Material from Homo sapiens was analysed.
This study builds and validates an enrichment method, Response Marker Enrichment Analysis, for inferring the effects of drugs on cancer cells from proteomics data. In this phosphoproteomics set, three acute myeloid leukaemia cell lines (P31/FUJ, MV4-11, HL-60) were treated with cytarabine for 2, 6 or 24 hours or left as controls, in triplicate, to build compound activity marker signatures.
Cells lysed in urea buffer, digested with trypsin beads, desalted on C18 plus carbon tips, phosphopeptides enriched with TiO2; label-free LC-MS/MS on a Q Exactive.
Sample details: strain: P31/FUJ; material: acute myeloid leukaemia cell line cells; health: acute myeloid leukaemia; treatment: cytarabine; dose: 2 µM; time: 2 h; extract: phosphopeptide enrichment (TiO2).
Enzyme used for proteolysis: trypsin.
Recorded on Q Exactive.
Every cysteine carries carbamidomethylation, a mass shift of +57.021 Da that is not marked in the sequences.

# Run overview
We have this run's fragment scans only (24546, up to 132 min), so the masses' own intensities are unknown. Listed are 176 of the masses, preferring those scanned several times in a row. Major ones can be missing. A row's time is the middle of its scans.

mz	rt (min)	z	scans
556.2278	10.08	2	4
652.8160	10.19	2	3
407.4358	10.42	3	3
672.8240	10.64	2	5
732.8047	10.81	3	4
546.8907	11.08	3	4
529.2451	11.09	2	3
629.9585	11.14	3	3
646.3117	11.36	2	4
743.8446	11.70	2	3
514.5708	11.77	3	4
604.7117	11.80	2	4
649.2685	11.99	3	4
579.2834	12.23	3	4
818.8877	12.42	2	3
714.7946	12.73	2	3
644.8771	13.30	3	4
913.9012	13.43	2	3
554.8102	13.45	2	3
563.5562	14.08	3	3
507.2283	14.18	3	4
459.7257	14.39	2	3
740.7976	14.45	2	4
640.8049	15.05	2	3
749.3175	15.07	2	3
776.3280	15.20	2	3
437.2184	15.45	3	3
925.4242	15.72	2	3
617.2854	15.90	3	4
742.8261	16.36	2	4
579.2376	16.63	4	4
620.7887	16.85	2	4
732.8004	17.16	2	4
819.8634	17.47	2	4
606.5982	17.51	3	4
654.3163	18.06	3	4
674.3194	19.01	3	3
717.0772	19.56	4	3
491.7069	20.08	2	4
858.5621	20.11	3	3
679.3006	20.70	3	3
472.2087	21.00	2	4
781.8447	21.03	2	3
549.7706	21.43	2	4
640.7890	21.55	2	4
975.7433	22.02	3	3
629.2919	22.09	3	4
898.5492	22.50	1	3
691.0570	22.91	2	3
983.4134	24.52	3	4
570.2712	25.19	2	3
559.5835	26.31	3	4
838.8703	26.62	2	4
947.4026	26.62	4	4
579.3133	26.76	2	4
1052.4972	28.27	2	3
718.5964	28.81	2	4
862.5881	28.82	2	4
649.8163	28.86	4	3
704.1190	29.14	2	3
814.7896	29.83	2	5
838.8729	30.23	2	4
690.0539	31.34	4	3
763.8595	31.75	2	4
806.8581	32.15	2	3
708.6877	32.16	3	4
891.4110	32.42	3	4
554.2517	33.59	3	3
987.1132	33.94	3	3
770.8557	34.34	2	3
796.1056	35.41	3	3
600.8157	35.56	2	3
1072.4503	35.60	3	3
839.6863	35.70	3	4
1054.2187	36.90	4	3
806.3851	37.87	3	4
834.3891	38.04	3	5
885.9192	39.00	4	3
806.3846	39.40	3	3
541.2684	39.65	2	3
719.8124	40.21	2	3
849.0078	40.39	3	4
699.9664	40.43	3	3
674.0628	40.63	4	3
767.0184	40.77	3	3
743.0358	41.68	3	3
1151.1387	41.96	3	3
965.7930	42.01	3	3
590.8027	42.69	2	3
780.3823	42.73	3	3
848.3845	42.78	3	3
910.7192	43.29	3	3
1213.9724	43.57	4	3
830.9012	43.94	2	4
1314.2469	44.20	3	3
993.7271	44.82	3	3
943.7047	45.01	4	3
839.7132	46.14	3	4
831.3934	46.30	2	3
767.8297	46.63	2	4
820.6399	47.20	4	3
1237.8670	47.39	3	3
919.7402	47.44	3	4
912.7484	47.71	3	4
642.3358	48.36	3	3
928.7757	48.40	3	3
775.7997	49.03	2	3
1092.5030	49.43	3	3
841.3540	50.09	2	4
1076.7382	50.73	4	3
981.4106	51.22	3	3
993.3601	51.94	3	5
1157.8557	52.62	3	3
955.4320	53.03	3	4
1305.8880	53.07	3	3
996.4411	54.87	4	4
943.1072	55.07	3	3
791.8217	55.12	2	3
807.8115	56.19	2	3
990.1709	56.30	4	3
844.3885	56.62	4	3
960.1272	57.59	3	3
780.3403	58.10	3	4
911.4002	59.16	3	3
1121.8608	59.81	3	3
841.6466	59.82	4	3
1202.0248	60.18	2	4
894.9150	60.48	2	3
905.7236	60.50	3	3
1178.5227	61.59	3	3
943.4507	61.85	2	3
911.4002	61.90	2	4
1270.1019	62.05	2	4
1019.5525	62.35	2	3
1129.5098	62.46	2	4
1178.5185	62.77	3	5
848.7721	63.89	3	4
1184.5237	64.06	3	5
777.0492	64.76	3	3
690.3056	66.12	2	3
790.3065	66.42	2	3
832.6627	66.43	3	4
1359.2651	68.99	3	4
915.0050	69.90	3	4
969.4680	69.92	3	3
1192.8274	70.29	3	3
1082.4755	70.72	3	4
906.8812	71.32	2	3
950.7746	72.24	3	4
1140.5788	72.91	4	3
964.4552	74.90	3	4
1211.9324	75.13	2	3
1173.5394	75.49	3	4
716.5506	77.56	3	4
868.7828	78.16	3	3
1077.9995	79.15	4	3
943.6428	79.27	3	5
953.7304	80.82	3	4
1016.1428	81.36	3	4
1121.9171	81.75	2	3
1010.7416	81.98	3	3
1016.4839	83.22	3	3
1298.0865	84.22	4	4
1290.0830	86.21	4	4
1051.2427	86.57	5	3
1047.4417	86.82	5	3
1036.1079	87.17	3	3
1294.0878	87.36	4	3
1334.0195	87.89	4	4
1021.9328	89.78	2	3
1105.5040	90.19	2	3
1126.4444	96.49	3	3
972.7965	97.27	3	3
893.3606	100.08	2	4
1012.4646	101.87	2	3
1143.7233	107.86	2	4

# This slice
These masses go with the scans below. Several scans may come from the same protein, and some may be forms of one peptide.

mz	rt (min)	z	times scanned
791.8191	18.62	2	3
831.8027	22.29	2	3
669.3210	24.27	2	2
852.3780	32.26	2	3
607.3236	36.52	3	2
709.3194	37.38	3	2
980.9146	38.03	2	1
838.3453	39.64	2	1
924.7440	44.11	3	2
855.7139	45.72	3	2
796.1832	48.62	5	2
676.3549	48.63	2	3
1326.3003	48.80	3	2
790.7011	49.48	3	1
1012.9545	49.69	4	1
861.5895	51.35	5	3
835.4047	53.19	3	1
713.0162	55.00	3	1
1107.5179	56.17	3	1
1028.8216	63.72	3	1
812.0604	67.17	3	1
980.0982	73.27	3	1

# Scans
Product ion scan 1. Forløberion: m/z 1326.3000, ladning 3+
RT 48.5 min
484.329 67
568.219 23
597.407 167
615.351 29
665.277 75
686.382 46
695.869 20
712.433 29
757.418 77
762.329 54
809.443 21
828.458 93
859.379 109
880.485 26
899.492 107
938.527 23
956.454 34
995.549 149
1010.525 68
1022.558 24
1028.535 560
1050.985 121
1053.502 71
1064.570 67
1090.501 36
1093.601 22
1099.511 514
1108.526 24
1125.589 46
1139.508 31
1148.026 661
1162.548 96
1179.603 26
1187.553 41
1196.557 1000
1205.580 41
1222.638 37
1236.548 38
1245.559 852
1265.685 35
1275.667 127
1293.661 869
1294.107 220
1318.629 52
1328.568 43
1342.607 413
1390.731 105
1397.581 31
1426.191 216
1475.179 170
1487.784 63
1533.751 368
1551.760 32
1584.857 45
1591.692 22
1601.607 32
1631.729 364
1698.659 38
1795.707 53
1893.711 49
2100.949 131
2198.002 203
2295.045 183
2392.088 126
Assignment: KTAATAAAAAAEPPAPPPPPPPEEDPEQDS[Phospho]GPEDLPLVR
How sure: confident
Protein: Retinoblastoma-associated protein (RB1, P06400)
Peak assignments:
484.329 67 (y4)
568.219 23 (unknown)
597.407 167 (y5)
615.351 29 (b7)
665.277 75 (int(PPPEED))
686.382 46 (b8)
695.869 20 (b16²⁺)
712.433 29 (y6)
757.418 77 (b9)
762.329 54 (unknown)
809.443 21 (unknown)
828.458 93 (b10)
859.379 109 (unknown)
880.485 26 (unknown)
899.492 107 (b11)
938.527 23 (y8)
956.454 34 (unknown)
995.549 149 (y9)
1010.525 68 (b12-H2O)
1022.558 24 (unknown)
1028.535 560 (b12)
1050.985 121 (y19-H3PO4²⁺)
1053.502 71 (unknown)
1064.570 67 (y10-H3PO4)
1090.501 36 (unknown)
1093.601 22 (unknown)
1099.511 514 (y20-H3PO4²⁺)
1108.526 24 (unknown)
1125.589 46 (b13)
1139.508 31 (y20-H2O²⁺)
1148.026 661 (unknown)
1162.548 96 (y10)
1179.603 26 (y11-H3PO4)
1187.553 41 (unknown)
1196.557 1000 (y22-H3PO4²⁺)
1205.580 41 (unknown)
1222.638 37 (b14)
1236.548 38 (y22-H2O²⁺)
1245.559 852 (y22²⁺)
1265.685 35 (unknown)
1275.667 127 (b15-H2O)
1293.661 869 (unknown)
1294.107 220 (unknown)
1318.629 52 (unknown)
1328.568 43 (unknown)
1342.607 413 (y24²⁺)
1390.731 105 (b16)
1397.581 31 (unknown)
1426.191 216 (y27-H3PO4²⁺)
1475.179 170 (y27²⁺)
1487.784 63 (b17)
1533.751 368 (y14-H3PO4)
1551.760 32 (unknown)
1584.857 45 (unknown)
1591.692 22 (unknown)
1601.607 32 (unknown)
1631.729 364 (y14)
1698.659 38 (unknown)
1795.707 53 (unknown)
1893.711 49 (unknown)
2100.949 131 (unknown)
2198.002 203 (unknown)
2295.045 183 (unknown)
2392.088 126 (unknown)

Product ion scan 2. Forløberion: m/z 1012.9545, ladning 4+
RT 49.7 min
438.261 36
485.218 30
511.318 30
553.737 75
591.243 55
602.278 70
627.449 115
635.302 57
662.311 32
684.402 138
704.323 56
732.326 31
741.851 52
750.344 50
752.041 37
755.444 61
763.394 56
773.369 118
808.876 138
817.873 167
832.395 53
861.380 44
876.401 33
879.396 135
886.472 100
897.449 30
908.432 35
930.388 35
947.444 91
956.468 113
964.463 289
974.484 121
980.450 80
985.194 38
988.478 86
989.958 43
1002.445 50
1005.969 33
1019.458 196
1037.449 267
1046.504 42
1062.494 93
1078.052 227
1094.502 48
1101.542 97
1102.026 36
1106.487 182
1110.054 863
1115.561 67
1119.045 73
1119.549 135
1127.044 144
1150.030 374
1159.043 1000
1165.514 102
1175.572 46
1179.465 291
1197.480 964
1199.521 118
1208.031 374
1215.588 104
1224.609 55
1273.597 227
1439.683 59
Assignment: EGPTDHLESACPLNLPLQNNHTAADM[Oxidation]YLS[Phospho]PVRS[Phospho]PK
How sure: likely
Protein: Retinoblastoma-associated protein (RB1, P06400), if the peptide is right
Peak assignments:
438.261 36 (unknown)
485.218 30 (int(CPLN))
511.318 30 (unknown)
553.737 75 (unknown)
591.243 55 (unknown)
602.278 70 (unknown)
627.449 115 (unknown)
635.302 57 (unknown)
662.311 32 (unknown)
684.402 138 (unknown)
704.323 56 (b13²⁺)
732.326 31 (b7-H2O)
741.851 52 (unknown)
750.344 50 (b7)
752.041 37 (unknown)
755.444 61 (unknown)
763.394 56 (y6)
773.369 118 (unknown)
808.876 138 (b15-H2O²⁺)
817.873 167 (b15²⁺)
832.395 53 (y7-H3PO4)
861.380 44 (b8-H2O)
876.401 33 (unknown)
879.396 135 (b8)
886.472 100 (unknown)
897.449 30 (unknown)
908.432 35 (unknown)
930.388 35 (y7)
947.444 91 (unknown)
956.468 113 (unknown)
964.463 289 (unknown)
974.484 121 (unknown)
980.450 80 (unknown)
985.194 38 (unknown)
988.478 86 (parent-H3PO4⁴⁺)
989.958 43 (y17-H3PO4²⁺)
1002.445 50 (unknown)
1005.969 33 (unknown)
1019.458 196 (b10-H2O)
1037.449 267 (b10)
1046.504 42 (unknown)
1062.494 93 (unknown)
1078.052 227 (unknown)
1094.502 48 (unknown)
1101.542 97 (unknown)
1102.026 36 (unknown)
1106.487 182 (unknown)
1110.054 863 (unknown)
1115.561 67 (unknown)
1119.045 73 (unknown)
1119.549 135 (unknown)
1127.044 144 (unknown)
1150.030 374 (unknown)
1159.043 1000 (y20-H3PO4²⁺)
1165.514 102 (unknown)
1175.572 46 (unknown)
1179.465 291 (b11-H2O)
1197.480 964 (b11)
1199.521 118 (y20-NH3²⁺)
1208.031 374 (y20²⁺)
1215.588 104 (y21-H3PO4²⁺)
1224.609 55 (unknown)
1273.597 227 (unknown)
1439.683 59 (unknown)

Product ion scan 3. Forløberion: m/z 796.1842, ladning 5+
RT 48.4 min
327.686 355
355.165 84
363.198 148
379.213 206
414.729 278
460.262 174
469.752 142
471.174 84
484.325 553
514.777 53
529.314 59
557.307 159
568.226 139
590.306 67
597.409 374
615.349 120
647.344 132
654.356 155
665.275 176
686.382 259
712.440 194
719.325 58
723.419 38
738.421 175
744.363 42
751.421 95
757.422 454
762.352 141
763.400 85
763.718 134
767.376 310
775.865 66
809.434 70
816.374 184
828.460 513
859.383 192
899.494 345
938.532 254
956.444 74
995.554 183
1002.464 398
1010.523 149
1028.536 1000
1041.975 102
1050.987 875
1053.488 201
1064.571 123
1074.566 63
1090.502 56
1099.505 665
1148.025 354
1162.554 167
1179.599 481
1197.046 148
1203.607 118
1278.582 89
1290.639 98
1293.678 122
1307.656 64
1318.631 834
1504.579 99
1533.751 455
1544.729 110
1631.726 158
The same neutral mass as scan 1, in a different charge state and at about the same time. Recurring here: scan 1's b12, y4, y5, y6, y8, y9, y10 and y14.
Assignment: KTAATAAAAAAEPPAPPPPPPPEEDPEQDS[Phospho]GPEDLPLVR
How sure: confident
Protein: Retinoblastoma-associated protein (RB1, P06400)
Peak assignments:
327.686 355 (unknown)
355.165 84 (unknown)
363.198 148 (unknown)
379.213 206 (b9²⁺)
414.729 278 (b10²⁺)
460.262 174 (unknown)
469.752 142 (unknown)
471.174 84 (int(PEED))
484.325 553 (y4)
514.777 53 (b12²⁺)
529.314 59 (unknown)
557.307 159 (int(PPAPPP))
568.226 139 (int(PPEED))
590.306 67 (y11-H3PO4²⁺)
597.409 374 (y5)
615.349 120 (b7)
647.344 132 (b15²⁺)
654.356 155 (unknown)
665.275 176 (int(PPPEED))
686.382 259 (b8)
712.440 194 (y6)
719.325 58 (unknown)
723.419 38 (unknown)
738.421 175 (unknown)
744.363 42 (unknown)
751.421 95 (unknown)
757.422 454 (b9)
762.352 141 (unknown)
763.400 85 (unknown)
763.718 134 (unknown)
767.376 310 (y14-H3PO4²⁺)
775.865 66 (unknown)
809.434 70 (unknown)
816.374 184 (y14²⁺)
828.460 513 (b10)
859.383 192 (unknown)
899.494 345 (b11)
938.532 254 (y8)
956.444 74 (unknown)
995.554 183 (y9)
1002.464 398 (y18-H3PO4²⁺)
1010.523 149 (b12-H2O)
1028.536 1000 (b12)
1041.975 102 (unknown)
1050.987 875 (y19-H3PO4²⁺)
1053.488 201 (unknown)
1064.571 123 (y10-H3PO4)
1074.566 63 (unknown)
1090.502 56 (unknown)
1099.505 665 (y20-H3PO4²⁺)
1148.025 354 (y21-H3PO4²⁺)
1162.554 167 (y10)
1179.599 481 (y11-H3PO4)
1197.046 148 (y21²⁺)
1203.607 118 (unknown)
1278.582 89 (unknown)
1290.639 98 (unknown)
1293.678 122 (b15)
1307.656 64 (y12-H3PO4)
1318.631 834 (unknown)
1504.579 99 (unknown)
1533.751 455 (y14-H3PO4)
1544.729 110 (unknown)
1631.726 158 (y14)

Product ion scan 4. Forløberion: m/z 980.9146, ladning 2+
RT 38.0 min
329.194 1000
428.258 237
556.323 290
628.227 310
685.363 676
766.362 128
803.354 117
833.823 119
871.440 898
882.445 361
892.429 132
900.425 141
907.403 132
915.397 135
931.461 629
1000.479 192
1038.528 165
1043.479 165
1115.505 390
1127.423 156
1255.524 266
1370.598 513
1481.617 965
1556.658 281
Assignment: EEQGEGSEDEWEQVGPR
How sure: probable
Protein: Ubiquitin carboxyl-terminal hydrolase 10 (USP10, Q14694)
Peak assignments:
329.194 1000 (y3)
428.258 237 (y4)
556.323 290 (y5)
628.227 310 (unknown)
685.363 676 (y6)
766.362 128 (unknown)
803.354 117 (unknown)
833.823 119 (unknown)
871.440 898 (y7)
882.445 361 (unknown)
892.429 132 (unknown)
900.425 141 (unknown)
907.403 132 (unknown)
915.397 135 (unknown)
931.461 629 (unknown)
1000.479 192 (y8)
1038.528 165 (unknown)
1043.479 165 (unknown)
1115.505 390 (y9)
1127.423 156 (unknown)
1255.524 266 (unknown)
1370.598 513 (y12-H2O)
1481.617 965 (unknown)
1556.658 281 (y14-H2O)

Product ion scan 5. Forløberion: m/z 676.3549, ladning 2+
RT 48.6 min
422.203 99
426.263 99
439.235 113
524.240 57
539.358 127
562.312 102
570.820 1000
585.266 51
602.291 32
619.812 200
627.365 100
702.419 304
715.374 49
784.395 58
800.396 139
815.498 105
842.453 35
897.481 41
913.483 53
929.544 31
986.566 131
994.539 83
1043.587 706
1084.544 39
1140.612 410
Assignment: IPGGNIYIS[Phospho]PLK
How sure: confident
Protein: Retinoblastoma-associated protein (RB1, P06400)
Peak assignments:
422.203 99 (b5-NH3)
426.263 99 (y4-H3PO4)
439.235 113 (b5)
524.240 57 (y4)
539.358 127 (y5-H3PO4)
562.312 102 (unknown)
570.820 1000 (y11-H3PO4²⁺)
585.266 51 (unknown)
602.291 32 (int(PGGNIY))
619.812 200 (y11²⁺)
627.365 100 (parent-H3PO4²⁺)
702.419 304 (y6-H3PO4)
715.374 49 (b7)
784.395 58 (unknown)
800.396 139 (y6)
815.498 105 (y7-H3PO4)
842.453 35 (unknown)
897.481 41 (b9-H3PO4)
913.483 53 (y7)
929.544 31 (y8-H3PO4)
986.566 131 (y9-H3PO4)
994.539 83 (b10-H3PO4)
1043.587 706 (y10-H3PO4)
1084.544 39 (y9)
1140.612 410 (unknown)

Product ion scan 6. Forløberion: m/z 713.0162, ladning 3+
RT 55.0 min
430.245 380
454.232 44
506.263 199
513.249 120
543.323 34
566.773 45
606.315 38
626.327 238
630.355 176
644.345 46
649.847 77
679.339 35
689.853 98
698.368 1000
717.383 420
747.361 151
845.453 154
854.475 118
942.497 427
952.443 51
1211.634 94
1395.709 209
Assignment: GGTPAFLPSSLS[Phospho]PQSSLPASR
How sure: probable
Protein: PDZ and LIM domain protein 2 (PDLIM2, Q96JY6)
Peak assignments:
430.245 380 (y4)
454.232 44 (unknown)
506.263 199 (y10-H3PO4²⁺)
513.249 120 (b6-H2O)
543.323 34 (y5)
566.773 45 (unknown)
606.315 38 (y12-H3PO4²⁺)
626.327 238 (b7-H2O)
630.355 176 (y6)
644.345 46 (b7)
649.847 77 (y13-H3PO4²⁺)
679.339 35 (unknown)
689.853 98 (unknown)
698.368 1000 (y14-H3PO4²⁺)
717.383 420 (y7)
747.361 151 (y14²⁺)
845.453 154 (y8)
854.475 118 (unknown)
942.497 427 (y9)
952.443 51 (unknown)
1211.634 94 (y12-H3PO4)
1395.709 209 (y14-H3PO4)

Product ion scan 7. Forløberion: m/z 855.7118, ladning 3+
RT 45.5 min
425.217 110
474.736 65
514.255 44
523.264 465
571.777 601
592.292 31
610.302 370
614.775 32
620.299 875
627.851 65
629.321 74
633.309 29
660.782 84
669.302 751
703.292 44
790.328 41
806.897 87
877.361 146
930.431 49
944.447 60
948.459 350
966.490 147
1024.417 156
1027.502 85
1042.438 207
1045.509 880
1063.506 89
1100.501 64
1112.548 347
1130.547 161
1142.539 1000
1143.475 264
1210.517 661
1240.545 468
Assignment: IPMT[Phospho]PTSSFVSPPPPTAS[Phospho]PHSNR
How sure: possible
Not ruled out: IPMTPTS[Phospho]SFVSPPPPTAS[Phospho]PHSNR - unlikely; IPMTPT[Phospho]SSFVSPPPPTAS[Phospho]PHSNR - unlikely; IPMT[Phospho]PTSSFVSPPPPT[Phospho]ASPHSNR - unlikely
Too few site-determining ions to place the modification firmly.
Protein: Interferon regulatory factor 2-binding protein 2 (IRF2BP2, Q7Z5L9), if the peptide is right
Peak assignments under the best match:
425.217 110 (b4-H3PO4)
474.736 65 (y9-H3PO4²⁺)
514.255 44 (unknown)
523.264 465 (y10-H3PO4²⁺)
571.777 601 (unknown)
592.292 31 (y5-H2O)
610.302 370 (y5)
614.775 32 (unknown)
620.299 875 (unknown)
627.851 65 (unknown)
629.321 74 (unknown)
633.309 29 (unknown)
660.782 84 (y12-NH3²⁺)
669.302 751 (y12²⁺)
703.292 44 (b6-H2O)
790.328 41 (b7-H2O)
806.897 87 (unknown)
877.361 146 (b8-H2O)
930.431 49 (unknown)
944.447 60 (b9-H3PO4)
948.459 350 (y9-H3PO4)
966.490 147 (unknown)
1024.417 156 (b9-H2O)
1027.502 85 (unknown)
1042.438 207 (b9)
1045.509 880 (y10-H3PO4)
1063.506 89 (unknown)
1100.501 64 (unknown)
1112.548 347 (unknown)
1130.547 161 (b11-H3PO4)
1142.539 1000 (unknown)
1143.475 264 (y10)
1210.517 661 (b11-H2O)
1240.545 468 (y11)

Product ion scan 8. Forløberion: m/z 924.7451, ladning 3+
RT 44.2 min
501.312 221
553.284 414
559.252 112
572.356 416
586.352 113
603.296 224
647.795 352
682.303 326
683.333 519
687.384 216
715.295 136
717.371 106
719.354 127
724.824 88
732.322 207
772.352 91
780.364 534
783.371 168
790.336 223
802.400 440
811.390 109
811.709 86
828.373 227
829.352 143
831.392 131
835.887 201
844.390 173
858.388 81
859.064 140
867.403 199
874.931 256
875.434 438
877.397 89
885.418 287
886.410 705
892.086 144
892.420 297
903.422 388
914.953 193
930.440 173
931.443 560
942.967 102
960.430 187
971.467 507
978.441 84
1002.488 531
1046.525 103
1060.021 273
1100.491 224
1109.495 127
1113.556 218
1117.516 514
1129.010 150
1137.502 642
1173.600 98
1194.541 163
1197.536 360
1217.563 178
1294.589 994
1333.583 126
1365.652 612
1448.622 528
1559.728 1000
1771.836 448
Assignment: IEDS[Phospho]EPHIPLIDDTDAEDDAPTKR
How sure: confident
Protein: Plasma membrane calcium-transporting ATPase 1 (ATP2B1, P20020)
Peak assignments:
501.312 221 (y4)
553.284 414 (unknown)
559.252 112 (y10²⁺)
572.356 416 (y5)
586.352 113 (unknown)
603.296 224 (unknown)
647.795 352 (unknown)
682.303 326 (unknown)
683.333 519 (unknown)
687.384 216 (y6)
715.295 136 (unknown)
717.371 106 (unknown)
719.354 127 (unknown)
724.824 88 (y13²⁺)
732.322 207 (unknown)
772.352 91 (y14-H2O²⁺)
780.364 534 (unknown)
783.371 168 (unknown)
790.336 223 (b7-H3PO4)
802.400 440 (y7)
811.390 109 (unknown)
811.709 86 (unknown)
828.373 227 (b14²⁺)
829.352 143 (unknown)
831.392 131 (unknown)
835.887 201 (unknown)
844.390 173 (unknown)
858.388 81 (unknown)
859.064 140 (unknown)
867.403 199 (unknown)
874.931 256 (unknown)
875.434 438 (unknown)
877.397 89 (unknown)
885.418 287 (unknown)
886.410 705 (y16²⁺)
892.086 144 (parent-H3PO4³⁺)
892.420 297 (parent-H3PO4³⁺+i)
903.422 388 (b8-H3PO4)
914.953 193 (unknown)
930.440 173 (unknown)
931.443 560 (y8)
942.967 102 (y17²⁺)
960.430 187 (unknown)
971.467 507 (unknown)
978.441 84 (unknown)
1002.488 531 (y9)
1046.525 103 (unknown)
1060.021 273 (y19²⁺)
1100.491 224 (y10-NH3)
1109.495 127 (unknown)
1113.556 218 (b10-H3PO4)
1117.516 514 (y10)
1129.010 150 (unknown)
1137.502 642 (unknown)
1173.600 98 (unknown)
1194.541 163 (unknown)
1197.536 360 (unknown)
1217.563 178 (unknown)
1294.589 994 (unknown)
1333.583 126 (y12)
1365.652 612 (unknown)
1448.622 528 (y13)
1559.728 1000 (unknown)
1771.836 448 (y16)

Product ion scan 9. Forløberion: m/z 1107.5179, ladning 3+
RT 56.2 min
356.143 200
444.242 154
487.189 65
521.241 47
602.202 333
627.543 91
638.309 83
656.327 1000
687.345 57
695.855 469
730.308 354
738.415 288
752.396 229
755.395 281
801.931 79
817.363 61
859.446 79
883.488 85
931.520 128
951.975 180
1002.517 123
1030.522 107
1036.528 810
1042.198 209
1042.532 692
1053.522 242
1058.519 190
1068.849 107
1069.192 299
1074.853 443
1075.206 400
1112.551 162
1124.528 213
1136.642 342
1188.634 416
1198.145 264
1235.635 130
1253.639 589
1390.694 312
Assignment: PEEMDKPLISLHLVDSDS[Phospho]S[Phospho]LAKVPDEAPK
How sure: possible
Not ruled out: PEEMDKPLISLHLVDS[Phospho]DSS[Phospho]LAKVPDEAPK - unlikely; PEEMDKPLISLHLVDS[Phospho]DS[Phospho]SLAKVPDEAPK - unlikely
Too few site-determining ions to place the modification firmly.
Protein: Metalloreductase STEAP3 (STEAP3, Q658P3)
Peak assignments under the best match:
356.143 200 (b3)
444.242 154 (y4)
487.189 65 (b4)
521.241 47 (unknown)
602.202 333 (b5)
627.543 91 (unknown)
638.309 83 (y6-H2O)
656.327 1000 (y6)
687.345 57 (b12-NH3²⁺)
695.855 469 (b12²⁺)
730.308 354 (b6)
738.415 288 (unknown)
752.396 229 (b13²⁺)
755.395 281 (y7)
801.931 79 (b14²⁺)
817.363 61 (unknown)
859.446 79 (b15²⁺)
883.488 85 (y8)
931.520 128 (unknown)
951.975 180 (b17-NH3²⁺)
1002.517 123 (unknown)
1030.522 107 (unknown)
1036.528 810 (unknown)
1042.198 209 (unknown)
1042.532 692 (unknown)
1053.522 242 (b9)
1058.519 190 (unknown)
1068.849 107 (unknown)
1069.192 299 (unknown)
1074.853 443 (parent-H3PO4³⁺)
1075.206 400 (unknown)
1112.551 162 (unknown)
1124.528 213 (unknown)
1136.642 342 (y11-H3PO4)
1188.634 416 (unknown)
1198.145 264 (unknown)
1235.635 130 (b11-H2O)
1253.639 589 (b11)
1390.694 312 (b12)

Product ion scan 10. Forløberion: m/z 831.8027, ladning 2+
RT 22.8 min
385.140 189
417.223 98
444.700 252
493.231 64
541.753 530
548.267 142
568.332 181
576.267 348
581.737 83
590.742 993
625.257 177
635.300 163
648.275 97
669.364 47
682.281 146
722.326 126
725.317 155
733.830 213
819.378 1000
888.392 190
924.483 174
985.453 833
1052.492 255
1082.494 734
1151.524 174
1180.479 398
Assignment: NSNS[Phospho]PPS[Phospho]PSSMNQR
How sure: probable
Not ruled out: NS[Phospho]NSPPS[Phospho]PSSMNQR - unlikely
Too few site-determining ions to place the modification firmly.
Protein: Interferon regulatory factor 2-binding protein 2 (IRF2BP2, Q7Z5L9)
Peak assignments under the best match:
385.140 189 (b4-H3PO4)
417.223 98 (y3)
444.700 252 (y8-H3PO4²⁺)
493.231 64 (y9-H3PO4²⁺)
541.753 530 (y10-H3PO4²⁺)
548.267 142 (y4)
568.332 181 (unknown)
576.267 348 (unknown)
581.737 83 (y10-H2O²⁺)
590.742 993 (y10²⁺)
625.257 177 (y11-H3PO4²⁺)
635.300 163 (y5)
648.275 97 (unknown)
669.364 47 (unknown)
682.281 146 (y12-H3PO4²⁺)
722.326 126 (y6)
725.317 155 (unknown)
733.830 213 (unknown)
819.378 1000 (y7)
888.392 190 (y8-H3PO4)
924.483 174 (unknown)
985.453 833 (y9-H3PO4)
1052.492 255 (unknown)
1082.494 734 (y10-H3PO4)
1151.524 174 (unknown)
1180.479 398 (y10)

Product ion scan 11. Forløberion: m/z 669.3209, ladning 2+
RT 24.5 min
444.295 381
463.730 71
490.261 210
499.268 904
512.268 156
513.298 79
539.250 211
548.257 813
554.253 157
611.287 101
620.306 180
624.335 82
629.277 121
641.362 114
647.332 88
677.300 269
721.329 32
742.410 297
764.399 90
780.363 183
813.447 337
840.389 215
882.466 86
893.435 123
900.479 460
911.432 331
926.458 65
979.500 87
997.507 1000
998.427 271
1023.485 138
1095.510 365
Assignment: EIPSATQS[Phospho]PISK
How sure: likely
Not ruled out: EIPSATQSPIS[Phospho]K - unlikely
Too few site-determining ions to place the modification firmly.
Protein: Myb-binding protein 1A (MYBBP1A, Q9BQG0)
Peak assignments under the best match:
444.295 381 (unknown)
463.730 71 (unknown)
490.261 210 (unknown)
499.268 904 (y10-H3PO4²⁺)
512.268 156 (unknown)
513.298 79 (y5-H3PO4)
539.250 211 (y10-H2O²⁺)
548.257 813 (y10²⁺)
554.253 157 (unknown)
611.287 101 (y5)
620.306 180 (unknown)
624.335 82 (unknown)
629.277 121 (unknown)
641.362 114 (y6-H3PO4)
647.332 88 (unknown)
677.300 269 (unknown)
721.329 32 (y6-H2O)
742.410 297 (y7-H3PO4)
764.399 90 (unknown)
780.363 183 (unknown)
813.447 337 (y8-H3PO4)
840.389 215 (y7)
882.466 86 (unknown)
893.435 123 (b9-H3PO4)
900.479 460 (y9-H3PO4)
911.432 331 (y8)
926.458 65 (unknown)
979.500 87 (unknown)
997.507 1000 (unknown)
998.427 271 (unknown)
1023.485 138 (unknown)
1095.510 365 (y10)

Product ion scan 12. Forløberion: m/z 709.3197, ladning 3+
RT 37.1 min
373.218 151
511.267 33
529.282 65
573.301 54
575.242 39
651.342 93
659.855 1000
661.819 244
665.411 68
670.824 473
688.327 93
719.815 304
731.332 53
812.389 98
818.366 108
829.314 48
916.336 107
Assignment: EYIPGQPPLSQSSDSS[Phospho]PTR
How sure: possible
Not ruled out: EYIPGQPPLSQSSDS[Phospho]SPTR - unlikely; EYIPGQPPLSQSS[Phospho]DSSPTR - unlikely
Too few site-determining ions to place the modification firmly.
Protein: Bifunctional glutamate/proline--tRNA ligase (EPRS1, P07814)
Peak assignments under the best match:
373.218 151 (y3)
511.267 33 (unknown)
529.282 65 (unknown)
573.301 54 (unknown)
575.242 39 (unknown)
651.342 93 (unknown)
659.855 1000 (unknown)
661.819 244 (unknown)
665.411 68 (unknown)
670.824 473 (y13-H3PO4²⁺)
688.327 93 (b6)
719.815 304 (y13²⁺)
731.332 53 (y7-H3PO4)
812.389 98 (unknown)
818.366 108 (y8-H3PO4)
829.314 48 (y7)
916.336 107 (y8)

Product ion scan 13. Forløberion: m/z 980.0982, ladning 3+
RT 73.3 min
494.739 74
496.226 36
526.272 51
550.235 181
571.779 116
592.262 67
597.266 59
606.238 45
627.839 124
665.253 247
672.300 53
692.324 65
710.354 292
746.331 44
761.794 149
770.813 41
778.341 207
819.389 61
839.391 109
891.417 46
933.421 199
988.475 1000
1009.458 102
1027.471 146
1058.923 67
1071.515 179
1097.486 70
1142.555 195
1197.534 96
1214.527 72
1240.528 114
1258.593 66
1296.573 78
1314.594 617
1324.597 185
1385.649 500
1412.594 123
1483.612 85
Assignment: PSPSPMIESTPMSIAGDAT[Phospho]PLLDEMDR
How sure: confident
Protein: Transcription elongation factor SPT6 (SUPT6H, Q7KZ85)
Peak assignments:
494.739 74 (y8²⁺)
496.226 36 (unknown)
526.272 51 (int(PSPMI))
550.235 181 (y4)
571.779 116 (y10-H3PO4²⁺)
592.262 67 (unknown)
597.266 59 (b6)
606.238 45 (unknown)
627.839 124 (unknown)
665.253 247 (y5)
672.300 53 (unknown)
692.324 65 (unknown)
710.354 292 (b7)
746.331 44 (unknown)
761.794 149 (unknown)
770.813 41 (unknown)
778.341 207 (y6)
819.389 61 (unknown)
839.391 109 (b8)
891.417 46 (y7)
933.421 199 (unknown)
988.475 1000 (y8)
1009.458 102 (b10-H2O)
1027.471 146 (b10)
1058.923 67 (unknown)
1071.515 179 (y9-H3PO4)
1097.486 70 (unknown)
1142.555 195 (y10-H3PO4)
1197.534 96 (unknown)
1214.527 72 (unknown)
1240.528 114 (y10)
1258.593 66 (unknown)
1296.573 78 (unknown)
1314.594 617 (y12-H3PO4)
1324.597 185 (b13-H2O)
1385.649 500 (y13-H3PO4)
1412.594 123 (y12)
1483.612 85 (y13)

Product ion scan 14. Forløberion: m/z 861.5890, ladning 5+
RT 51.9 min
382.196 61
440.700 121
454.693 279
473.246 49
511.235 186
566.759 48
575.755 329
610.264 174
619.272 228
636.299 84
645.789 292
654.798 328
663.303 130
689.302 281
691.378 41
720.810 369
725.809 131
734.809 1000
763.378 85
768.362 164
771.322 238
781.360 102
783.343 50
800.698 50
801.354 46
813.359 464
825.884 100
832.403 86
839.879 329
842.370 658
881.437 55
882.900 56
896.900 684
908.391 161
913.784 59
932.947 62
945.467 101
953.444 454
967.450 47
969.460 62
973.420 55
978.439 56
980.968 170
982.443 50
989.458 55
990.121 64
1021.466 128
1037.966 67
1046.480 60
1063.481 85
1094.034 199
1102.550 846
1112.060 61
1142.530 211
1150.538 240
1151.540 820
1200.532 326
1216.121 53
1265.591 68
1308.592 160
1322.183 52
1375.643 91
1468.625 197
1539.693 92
Assignment: DREGPTDHLESACPLNLPLQNNHTAADMYLS[Phospho]PVRS[Phospho]PK
How sure: likely
Not ruled out: DREGPTDHLESACPLNLPLQNNHTAADMY[Phospho]LSPVRS[Phospho]PK - unlikely
Too few site-determining ions to place the modification firmly.
Protein: Retinoblastoma-associated protein (RB1, P06400)
Peak assignments under the best match:
382.196 61 (y6²⁺)
440.700 121 (unknown)
454.693 279 (b8²⁺)
473.246 49 (y8-H3PO4²⁺)
511.235 186 (b9²⁺)
566.759 48 (b10-H2O²⁺)
575.755 329 (b10²⁺)
610.264 174 (b11-H2O²⁺)
619.272 228 (b11²⁺)
636.299 84 (unknown)
645.789 292 (b12-H2O²⁺)
654.798 328 (b12²⁺)
663.303 130 (unknown)
689.302 281 (unknown)
691.378 41 (unknown)
720.810 369 (unknown)
725.809 131 (b13-H2O²⁺)
734.809 1000 (b13²⁺)
763.378 85 (y6)
768.362 164 (unknown)
771.322 238 (b7)
781.360 102 (unknown)
783.343 50 (b14²⁺)
800.698 50 (unknown)
801.354 46 (unknown)
813.359 464 (unknown)
825.884 100 (unknown)
832.403 86 (y7-H3PO4)
839.879 329 (b15²⁺)
842.370 658 (unknown)
881.437 55 (unknown)
882.900 56 (unknown)
896.900 684 (b16²⁺)
908.391 161 (b8)
913.784 59 (unknown)
932.947 62 (unknown)
945.467 101 (unknown)
953.444 454 (b17²⁺)
967.450 47 (unknown)
969.460 62 (unknown)
973.420 55 (unknown)
978.439 56 (unknown)
980.968 170 (unknown)
982.443 50 (unknown)
989.458 55 (unknown)
990.121 64 (unknown)
1021.466 128 (b9)
1037.966 67 (unknown)
1046.480 60 (unknown)
1063.481 85 (unknown)
1094.034 199 (unknown)
1102.550 846 (unknown)
1112.060 61 (unknown)
1142.530 211 (unknown)
1150.538 240 (unknown)
1151.540 820 (unknown)
1200.532 326 (unknown)
1216.121 53 (unknown)
1265.591 68 (unknown)
1308.592 160 (b12)
1322.183 52 (unknown)
1375.643 91 (unknown)
1468.625 197 (b13)
1539.693 92 (unknown)

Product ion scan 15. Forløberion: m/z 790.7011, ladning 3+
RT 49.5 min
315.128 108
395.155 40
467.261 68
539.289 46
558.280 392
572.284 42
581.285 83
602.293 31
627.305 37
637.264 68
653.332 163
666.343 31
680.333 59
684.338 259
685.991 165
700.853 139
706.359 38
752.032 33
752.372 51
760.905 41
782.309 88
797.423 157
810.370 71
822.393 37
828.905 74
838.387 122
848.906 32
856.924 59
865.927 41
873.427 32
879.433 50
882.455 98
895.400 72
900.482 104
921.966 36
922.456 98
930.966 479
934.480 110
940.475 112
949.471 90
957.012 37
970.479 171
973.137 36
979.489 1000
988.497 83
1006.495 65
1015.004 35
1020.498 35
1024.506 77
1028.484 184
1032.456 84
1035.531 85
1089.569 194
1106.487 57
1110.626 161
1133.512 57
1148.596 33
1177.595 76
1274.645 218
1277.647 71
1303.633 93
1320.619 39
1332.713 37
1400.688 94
Assignment: QDAPPWGSGVELTHLGS[Phospho]PSAQR
How sure: likely
Not ruled out: QDAPPWGSGVELTHLGSPS[Phospho]AQR - unlikely
Too few site-determining ions to place the modification firmly.
Protein: PH and SEC7 domain-containing protein 4 (PSD4, Q8NDX1)
Peak assignments under the best match:
315.128 108 (b3)
395.155 40 (b4-NH3)
467.261 68 (unknown)
539.289 46 (unknown)
558.280 392 (unknown)
572.284 42 (unknown)
581.285 83 (unknown)
602.293 31 (unknown)
627.305 37 (unknown)
637.264 68 (unknown)
653.332 163 (unknown)
666.343 31 (unknown)
680.333 59 (unknown)
684.338 259 (y7-H3PO4)
685.991 165 (y19³⁺)
700.853 139 (unknown)
706.359 38 (unknown)
752.032 33 (unknown)
752.372 51 (unknown)
760.905 41 (y15-H3PO4²⁺)
782.309 88 (y7)
797.423 157 (y8-H3PO4)
810.370 71 (unknown)
822.393 37 (unknown)
828.905 74 (unknown)
838.387 122 (y16²⁺)
848.906 32 (unknown)
856.924 59 (unknown)
865.927 41 (unknown)
873.427 32 (unknown)
879.433 50 (unknown)
882.455 98 (y17-H3PO4²⁺)
895.400 72 (y8)
900.482 104 (unknown)
921.966 36 (unknown)
922.456 98 (unknown)
930.966 479 (y18-H3PO4²⁺)
934.480 110 (y9-H3PO4)
940.475 112 (unknown)
949.471 90 (unknown)
957.012 37 (unknown)
970.479 171 (unknown)
973.137 36 (unknown)
979.489 1000 (y19-H3PO4²⁺)
988.497 83 (unknown)
1006.495 65 (unknown)
1015.004 35 (y20-H3PO4²⁺)
1020.498 35 (unknown)
1024.506 77 (unknown)
1028.484 184 (y19²⁺)
1032.456 84 (y9)
1035.531 85 (y10-H3PO4)
1089.569 194 (unknown)
1106.487 57 (b11-H2O)
1110.626 161 (unknown)
1133.512 57 (y10)
1148.596 33 (y11-H3PO4)
1177.595 76 (unknown)
1274.645 218 (unknown)
1277.647 71 (y12-H3PO4)
1303.633 93 (unknown)
1320.619 39 (b13-H2O)
1332.713 37 (unknown)
1400.688 94 (unknown)

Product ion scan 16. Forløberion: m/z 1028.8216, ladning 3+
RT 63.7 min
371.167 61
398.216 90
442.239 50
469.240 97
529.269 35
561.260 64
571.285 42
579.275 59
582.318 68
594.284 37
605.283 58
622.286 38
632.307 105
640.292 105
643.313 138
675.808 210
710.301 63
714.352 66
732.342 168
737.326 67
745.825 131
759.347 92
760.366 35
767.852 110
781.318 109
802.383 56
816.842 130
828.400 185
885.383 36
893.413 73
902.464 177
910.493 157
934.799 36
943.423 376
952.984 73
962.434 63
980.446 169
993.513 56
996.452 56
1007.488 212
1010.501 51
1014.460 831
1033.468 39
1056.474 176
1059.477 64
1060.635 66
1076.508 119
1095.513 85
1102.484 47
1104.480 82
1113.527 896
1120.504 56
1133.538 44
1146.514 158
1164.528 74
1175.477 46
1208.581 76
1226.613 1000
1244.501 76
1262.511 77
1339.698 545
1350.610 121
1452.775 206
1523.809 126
Assignment: TTPPEAAQNGQS[Phospho]PMAALILVADNAGGSHASK
How sure: possible
Not ruled out: TT[Phospho]PPEAAQNGQSPMAALILVADNAGGSHASK - unlikely; T[Phospho]TPPEAAQNGQSPMAALILVADNAGGSHASK - unlikely
Too few site-determining ions to place the modification firmly.
Protein: Interferon regulatory factor 2-binding protein 2 (IRF2BP2, Q7Z5L9)
Peak assignments under the best match:
371.167 61 (int(AQNG))
398.216 90 (unknown)
442.239 50 (y4)
469.240 97 (unknown)
529.269 35 (y5)
561.260 64 (unknown)
571.285 42 (unknown)
579.275 59 (b6-H2O)
582.318 68 (unknown)
594.284 37 (int(PPEAAQ))
605.283 58 (unknown)
622.286 38 (unknown)
632.307 105 (unknown)
640.292 105 (unknown)
643.313 138 (y7)
675.808 210 (unknown)
710.301 63 (unknown)
714.352 66 (y8)
732.342 168 (unknown)
737.326 67 (unknown)
745.825 131 (unknown)
759.347 92 (unknown)
760.366 35 (unknown)
767.852 110 (unknown)
781.318 109 (unknown)
802.383 56 (unknown)
816.842 130 (unknown)
828.400 185 (y9)
885.383 36 (unknown)
893.413 73 (b9-NH3)
902.464 177 (unknown)
910.493 157 (unknown)
934.799 36 (unknown)
943.423 376 (y10)
952.984 73 (unknown)
962.434 63 (unknown)
980.446 169 (unknown)
993.513 56 (unknown)
996.452 56 (y11-H2O)
1007.488 212 (unknown)
1010.501 51 (y21-H3PO4²⁺)
1014.460 831 (y11)
1033.468 39 (unknown)
1056.474 176 (unknown)
1059.477 64 (unknown)
1060.635 66 (unknown)
1076.508 119 (unknown)
1095.513 85 (b11)
1102.484 47 (unknown)
1104.480 82 (unknown)
1113.527 896 (y12)
1120.504 56 (unknown)
1133.538 44 (unknown)
1146.514 158 (unknown)
1164.528 74 (b12-H3PO4)
1175.477 46 (unknown)
1208.581 76 (y13-H2O)
1226.613 1000 (y13)
1244.501 76 (b12-H2O)
1262.511 77 (b12)
1339.698 545 (y14)
1350.610 121 (unknown)
1452.775 206 (y15)
1523.809 126 (y16)

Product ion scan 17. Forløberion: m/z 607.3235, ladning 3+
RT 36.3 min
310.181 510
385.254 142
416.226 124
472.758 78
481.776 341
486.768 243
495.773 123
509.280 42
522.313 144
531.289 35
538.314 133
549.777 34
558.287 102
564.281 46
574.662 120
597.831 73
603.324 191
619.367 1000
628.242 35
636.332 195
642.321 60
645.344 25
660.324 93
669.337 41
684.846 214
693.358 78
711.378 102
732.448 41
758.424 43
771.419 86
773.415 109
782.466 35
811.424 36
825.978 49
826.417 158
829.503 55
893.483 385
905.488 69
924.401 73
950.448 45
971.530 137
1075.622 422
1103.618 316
Assignment: ASTRPPTLS[Phospho]PIPHIPR
How sure: confident
Protein: Retinoblastoma-associated protein (RB1, P06400)
Peak assignments:
310.181 510 (unknown)
385.254 142 (y3)
416.226 124 (b4)
472.758 78 (unknown)
481.776 341 (unknown)
486.768 243 (unknown)
495.773 123 (b10-H3PO4²⁺)
509.280 42 (unknown)
522.313 144 (y4)
531.289 35 (unknown)
538.314 133 (unknown)
549.777 34 (unknown)
558.287 102 (unknown)
564.281 46 (unknown)
574.662 120 (parent-H3PO4³⁺)
597.831 73 (unknown)
603.324 191 (unknown)
619.367 1000 (y5)
628.242 35 (unknown)
636.332 195 (unknown)
642.321 60 (unknown)
645.344 25 (y11-H2O²⁺)
660.324 93 (unknown)
669.337 41 (unknown)
684.846 214 (unknown)
693.358 78 (b7-H2O)
711.378 102 (b7)
732.448 41 (y6)
758.424 43 (unknown)
771.419 86 (unknown)
773.415 109 (unknown)
782.466 35 (y14-H3PO4²⁺)
811.424 36 (unknown)
825.978 49 (y15-H3PO4²⁺)
826.417 158 (unknown)
829.503 55 (y7)
893.483 385 (b9-H3PO4)
905.488 69 (unknown)
924.401 73 (unknown)
950.448 45 (unknown)
971.530 137 (unknown)
1075.622 422 (unknown)
1103.618 316 (b11-H3PO4)

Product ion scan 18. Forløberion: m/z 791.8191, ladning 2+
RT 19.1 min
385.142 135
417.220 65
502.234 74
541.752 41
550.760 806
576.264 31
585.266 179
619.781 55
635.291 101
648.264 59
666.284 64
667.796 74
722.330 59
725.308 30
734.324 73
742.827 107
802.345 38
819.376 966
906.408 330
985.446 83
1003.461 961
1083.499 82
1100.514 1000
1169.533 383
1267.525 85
Relative to scan 10, the neutral mass is about 79.97 Da lighter. Shared peaks include scan 10's y3, y5, y6 and y7. Moved by the same mass, divided by the ion's charge: scan 10's y10 to 1100.514, y10²⁺ to 550.760.
Assignment: NSNS[Phospho]PPSPSSMNQR
How sure: probable
Protein: Interferon regulatory factor 2-binding protein 2 (IRF2BP2, Q7Z5L9)
Peak assignments:
385.142 135 (b4-H3PO4)
417.220 65 (y3)
502.234 74 (y9²⁺)
541.752 41 (y10-H2O²⁺)
550.760 806 (y10²⁺)
576.264 31 (unknown)
585.266 179 (y11-H3PO4²⁺)
619.781 55 (unknown)
635.291 101 (y5)
648.264 59 (unknown)
666.284 64 (b7-H3PO4)
667.796 74 (unknown)
722.330 59 (y6)
725.308 30 (unknown)
734.324 73 (unknown)
742.827 107 (parent-H3PO4²⁺)
802.345 38 (y7-NH3)
819.376 966 (y7)
906.408 330 (y8)
985.446 83 (y9-H2O)
1003.461 961 (y9)
1083.499 82 (unknown)
1100.514 1000 (y10)
1169.533 383 (y11-H3PO4)
1267.525 85 (unknown)

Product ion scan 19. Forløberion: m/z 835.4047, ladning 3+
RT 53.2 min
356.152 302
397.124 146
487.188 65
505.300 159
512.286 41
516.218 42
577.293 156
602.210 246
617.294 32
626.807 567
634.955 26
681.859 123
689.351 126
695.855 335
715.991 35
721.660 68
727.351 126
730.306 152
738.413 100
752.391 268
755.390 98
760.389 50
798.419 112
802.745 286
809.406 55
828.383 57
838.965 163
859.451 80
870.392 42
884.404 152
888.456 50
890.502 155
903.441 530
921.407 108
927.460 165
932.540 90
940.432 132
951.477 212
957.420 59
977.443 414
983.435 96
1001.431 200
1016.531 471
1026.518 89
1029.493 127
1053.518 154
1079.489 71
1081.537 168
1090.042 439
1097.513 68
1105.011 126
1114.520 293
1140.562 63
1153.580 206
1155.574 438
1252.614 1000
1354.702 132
Assignment: PEEMDKPLISLHLVDS[Phospho]DSSLAK
How sure: probable
Protein: Metalloreductase STEAP3 (STEAP3, Q658P3)
Peak assignments:
356.152 302 (b3)
397.124 146 (unknown)
487.188 65 (b4)
505.300 159 (y5)
512.286 41 (unknown)
516.218 42 (unknown)
577.293 156 (y11-H3PO4²⁺)
602.210 246 (b5)
617.294 32 (unknown)
626.807 567 (unknown)
634.955 26 (unknown)
681.859 123 (unknown)
689.351 126 (y7-H3PO4)
695.855 335 (b12²⁺)
715.991 35 (unknown)
721.660 68 (unknown)
727.351 126 (unknown)
730.306 152 (b6)
738.413 100 (unknown)
752.391 268 (b13²⁺)
755.390 98 (unknown)
760.389 50 (unknown)
798.419 112 (unknown)
802.745 286 (parent-H3PO4³⁺)
809.406 55 (unknown)
828.383 57 (unknown)
838.965 163 (y16-H3PO4²⁺)
859.451 80 (b15²⁺)
870.392 42 (unknown)
884.404 152 (unknown)
888.456 50 (unknown)
890.502 155 (unknown)
903.441 530 (y9-H3PO4)
921.407 108 (unknown)
927.460 165 (unknown)
932.540 90 (unknown)
940.432 132 (b8)
951.477 212 (b17-H3PO4²⁺)
957.420 59 (unknown)
977.443 414 (unknown)
983.435 96 (unknown)
1001.431 200 (y9)
1016.531 471 (y10-H3PO4)
1026.518 89 (unknown)
1029.493 127 (unknown)
1053.518 154 (b9)
1079.489 71 (unknown)
1081.537 168 (unknown)
1090.042 439 (unknown)
1097.513 68 (unknown)
1105.011 126 (unknown)
1114.520 293 (y10)
1140.562 63 (b10)
1153.580 206 (y11-H3PO4)
1155.574 438 (unknown)
1252.614 1000 (unknown)
1354.702 132 (unknown)

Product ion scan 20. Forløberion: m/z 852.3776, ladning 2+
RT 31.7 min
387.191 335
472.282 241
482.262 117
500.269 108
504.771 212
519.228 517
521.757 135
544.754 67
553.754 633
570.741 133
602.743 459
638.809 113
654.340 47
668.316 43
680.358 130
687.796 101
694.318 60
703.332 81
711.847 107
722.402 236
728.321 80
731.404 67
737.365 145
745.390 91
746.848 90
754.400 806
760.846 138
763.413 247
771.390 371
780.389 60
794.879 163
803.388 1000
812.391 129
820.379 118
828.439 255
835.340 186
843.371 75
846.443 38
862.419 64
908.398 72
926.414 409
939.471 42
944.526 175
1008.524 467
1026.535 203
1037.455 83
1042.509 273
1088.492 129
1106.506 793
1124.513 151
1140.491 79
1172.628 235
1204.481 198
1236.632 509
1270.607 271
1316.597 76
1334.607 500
Assignment: ISEGLPT[Phospho]PTKM[Oxidation]T[Phospho]PR
How sure: confident
Protein: Retinoblastoma-associated protein (RB1, P06400)
Peak assignments:
387.191 335 (unknown)
472.282 241 (unknown)
482.262 117 (b5-H2O)
500.269 108 (b5)
504.771 212 (unknown)
519.228 517 (unknown)
521.757 135 (unknown)
544.754 67 (unknown)
553.754 633 (y9-H3PO4²⁺)
570.741 133 (y9-CH4SO²⁺)
602.743 459 (y9²⁺)
638.809 113 (y11-H3PO4²⁺)
654.340 47 (unknown)
668.316 43 (unknown)
680.358 130 (b7-H3PO4)
687.796 101 (y11²⁺)
694.318 60 (unknown)
703.332 81 (y12-H3PO4²⁺)
711.847 107 (unknown)
722.402 236 (unknown)
728.321 80 (y5)
731.404 67 (unknown)
737.365 145 (unknown)
745.390 91 (unknown)
746.848 90 (y13-H3PO4²⁺)
754.400 806 (unknown)
760.846 138 (unknown)
763.413 247 (unknown)
771.390 371 (unknown)
780.389 60 (unknown)
794.879 163 (unknown)
803.388 1000 (parent-H3PO4²⁺)
812.391 129 (unknown)
820.379 118 (parent-CH4SO²⁺)
828.439 255 (y7-H3PO4)
835.340 186 (unknown)
843.371 75 (parent-H2O²⁺)
846.443 38 (unknown)
862.419 64 (y7-CH4SO)
908.398 72 (y7-H2O)
926.414 409 (y7)
939.471 42 (unknown)
944.526 175 (unknown)
1008.524 467 (unknown)
1026.535 203 (unknown)
1037.455 83 (unknown)
1042.509 273 (unknown)
1088.492 129 (unknown)
1106.506 793 (y9-H3PO4)
1124.513 151 (unknown)
1140.491 79 (unknown)
1172.628 235 (unknown)
1204.481 198 (y9)
1236.632 509 (unknown)
1270.607 271 (unknown)
1316.597 76 (unknown)
1334.607 500 (b12-H3PO4)

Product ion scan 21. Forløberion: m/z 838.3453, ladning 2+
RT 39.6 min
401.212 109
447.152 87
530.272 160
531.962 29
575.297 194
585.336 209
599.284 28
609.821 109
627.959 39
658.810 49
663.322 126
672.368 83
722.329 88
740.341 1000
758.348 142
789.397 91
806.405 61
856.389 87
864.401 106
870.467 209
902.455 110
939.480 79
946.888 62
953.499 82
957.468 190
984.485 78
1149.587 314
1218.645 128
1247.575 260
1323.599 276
Assignment: TCPS[Phospho]LS[Phospho]PTSPLNNK
How sure: likely
Not ruled out: T[Phospho]CPSLS[Phospho]PTSPLNNK - unlikely
Too few site-determining ions to place the modification firmly.
Protein: E3 SUMO-protein ligase PIAS1 (PIAS1, O75925)
Peak assignments under the best match:
401.212 109 (unknown)
447.152 87 (unknown)
530.272 160 (unknown)
531.962 29 (unknown)
575.297 194 (unknown)
585.336 209 (y5)
599.284 28 (unknown)
609.821 109 (unknown)
627.959 39 (unknown)
658.810 49 (y12-H3PO4²⁺)
663.322 126 (unknown)
672.368 83 (y6)
722.329 88 (unknown)
740.341 1000 (unknown)
758.348 142 (unknown)
789.397 91 (unknown)
806.405 61 (unknown)
856.389 87 (unknown)
864.401 106 (unknown)
870.467 209 (y8)
902.455 110 (unknown)
939.480 79 (y9-H3PO4)
946.888 62 (unknown)
953.499 82 (unknown)
957.468 190 (unknown)
984.485 78 (unknown)
1149.587 314 (unknown)
1218.645 128 (unknown)
1247.575 260 (unknown)
1323.599 276 (unknown)

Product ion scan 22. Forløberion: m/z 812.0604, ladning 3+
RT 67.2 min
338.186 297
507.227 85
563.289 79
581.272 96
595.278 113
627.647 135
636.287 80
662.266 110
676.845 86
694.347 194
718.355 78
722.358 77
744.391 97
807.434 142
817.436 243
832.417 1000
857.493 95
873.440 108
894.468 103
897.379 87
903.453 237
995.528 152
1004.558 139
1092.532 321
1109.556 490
Assignment: T[Phospho]PSLPAVDTSYINTSLIQDYR
How sure: possible
Not ruled out: TPS[Phospho]LPAVDTSYINTSLIQDYR - unlikely; TPSLPAVDTS[Phospho]YINTSLIQDYR - unlikely; TPSLPAVDT[Phospho]SYINTSLIQDYR - unlikely
Too few site-determining ions to place the modification firmly.
Protein: E3 SUMO-protein ligase PIAS1 (PIAS1, O75925), if the peptide is right
Peak assignments under the best match:
338.186 297 (y2)
507.227 85 (unknown)
563.289 79 (unknown)
581.272 96 (y4)
595.278 113 (unknown)
627.647 135 (unknown)
636.287 80 (unknown)
662.266 110 (unknown)
676.845 86 (unknown)
694.347 194 (y5)
718.355 78 (unknown)
722.358 77 (unknown)
744.391 97 (unknown)
807.434 142 (y6)
817.436 243 (unknown)
832.417 1000 (unknown)
857.493 95 (unknown)
873.440 108 (unknown)
894.468 103 (y7)
897.379 87 (unknown)
903.453 237 (unknown)
995.528 152 (y8)
1004.558 139 (unknown)
1092.532 321 (y9-NH3)
1109.556 490 (y9)

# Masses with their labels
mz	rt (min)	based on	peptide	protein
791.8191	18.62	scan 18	NSNS[Phospho]PPSPSSMNQR	IRF2BP2
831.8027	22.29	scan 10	NSNS[Phospho]PPS[Phospho]PSSMNQR (site uncertain)	IRF2BP2
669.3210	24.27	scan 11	EIPSATQS[Phospho]PISK (site uncertain)	MYBBP1A
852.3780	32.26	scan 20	ISEGLPT[Phospho]PTKM[Oxidation]T[Phospho]PR	RB1
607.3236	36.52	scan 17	ASTRPPTLS[Phospho]PIPHIPR	RB1
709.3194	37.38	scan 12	EYIPGQPPLSQSSDSS[Phospho]PTR (site uncertain)	EPRS1
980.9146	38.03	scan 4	EEQGEGSEDEWEQVGPR	USP10
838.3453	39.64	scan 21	TCPS[Phospho]LS[Phospho]PTSPLNNK (site uncertain)	PIAS1
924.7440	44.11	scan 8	IEDS[Phospho]EPHIPLIDDTDAEDDAPTKR	ATP2B1
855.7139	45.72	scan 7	IPMT[Phospho]PTSSFVSPPPPTAS[Phospho]PHSNR (only a guess)	IRF2BP2, if the peptide is right
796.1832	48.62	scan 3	KTAATAAAAAAEPPAPPPPPPPEEDPEQDS[Phospho]GPEDLPLVR	RB1
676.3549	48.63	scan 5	IPGGNIYIS[Phospho]PLK	RB1
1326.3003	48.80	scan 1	KTAATAAAAAAEPPAPPPPPPPEEDPEQDS[Phospho]GPEDLPLVR	RB1
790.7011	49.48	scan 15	QDAPPWGSGVELTHLGS[Phospho]PSAQR (site uncertain)	PSD4
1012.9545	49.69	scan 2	EGPTDHLESACPLNLPLQNNHTAADM[Oxidation]YLS[Phospho]PVRS[Phospho]PK (uncertain)	RB1, if the peptide is right
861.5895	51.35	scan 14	DREGPTDHLESACPLNLPLQNNHTAADMYLS[Phospho]PVRS[Phospho]PK (site uncertain)	RB1
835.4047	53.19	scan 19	PEEMDKPLISLHLVDS[Phospho]DSSLAK	STEAP3
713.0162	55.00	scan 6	GGTPAFLPSSLS[Phospho]PQSSLPASR	PDLIM2
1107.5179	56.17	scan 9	PEEMDKPLISLHLVDSDS[Phospho]S[Phospho]LAKVPDEAPK (site uncertain)	STEAP3
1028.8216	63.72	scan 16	TTPPEAAQNGQS[Phospho]PMAALILVADNAGGSHASK (site uncertain)	IRF2BP2
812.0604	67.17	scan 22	T[Phospho]PSLPAVDTSYINTSLIQDYR (only a guess)	PIAS1, if the peptide is right
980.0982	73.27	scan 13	PSPSPMIESTPMSIAGDAT[Phospho]PLLDEMDR	SUPT6H

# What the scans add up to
- Scans 1, 3, 5, 14, 17 and 20: 5 peptides of Retinoblastoma-associated protein (RB1, P06400). These scans cover residues 8-46, 578-614, 772-787, 799-810 and 815-828 of its 928 residues. Scan 2 may belong here too.
- Scans 9 and 19: 2 peptides of Metalloreductase STEAP3 (STEAP3, Q658P3). These scans cover residues 2-30 of its 488 residues.
- Scans 10, 16 and 18: 2 peptides of Interferon regulatory factor 2-binding protein 2 (IRF2BP2, Q7Z5L9). These scans cover residues 412-442 and 454-467 of its 587 residues. Scan 7 may belong here too.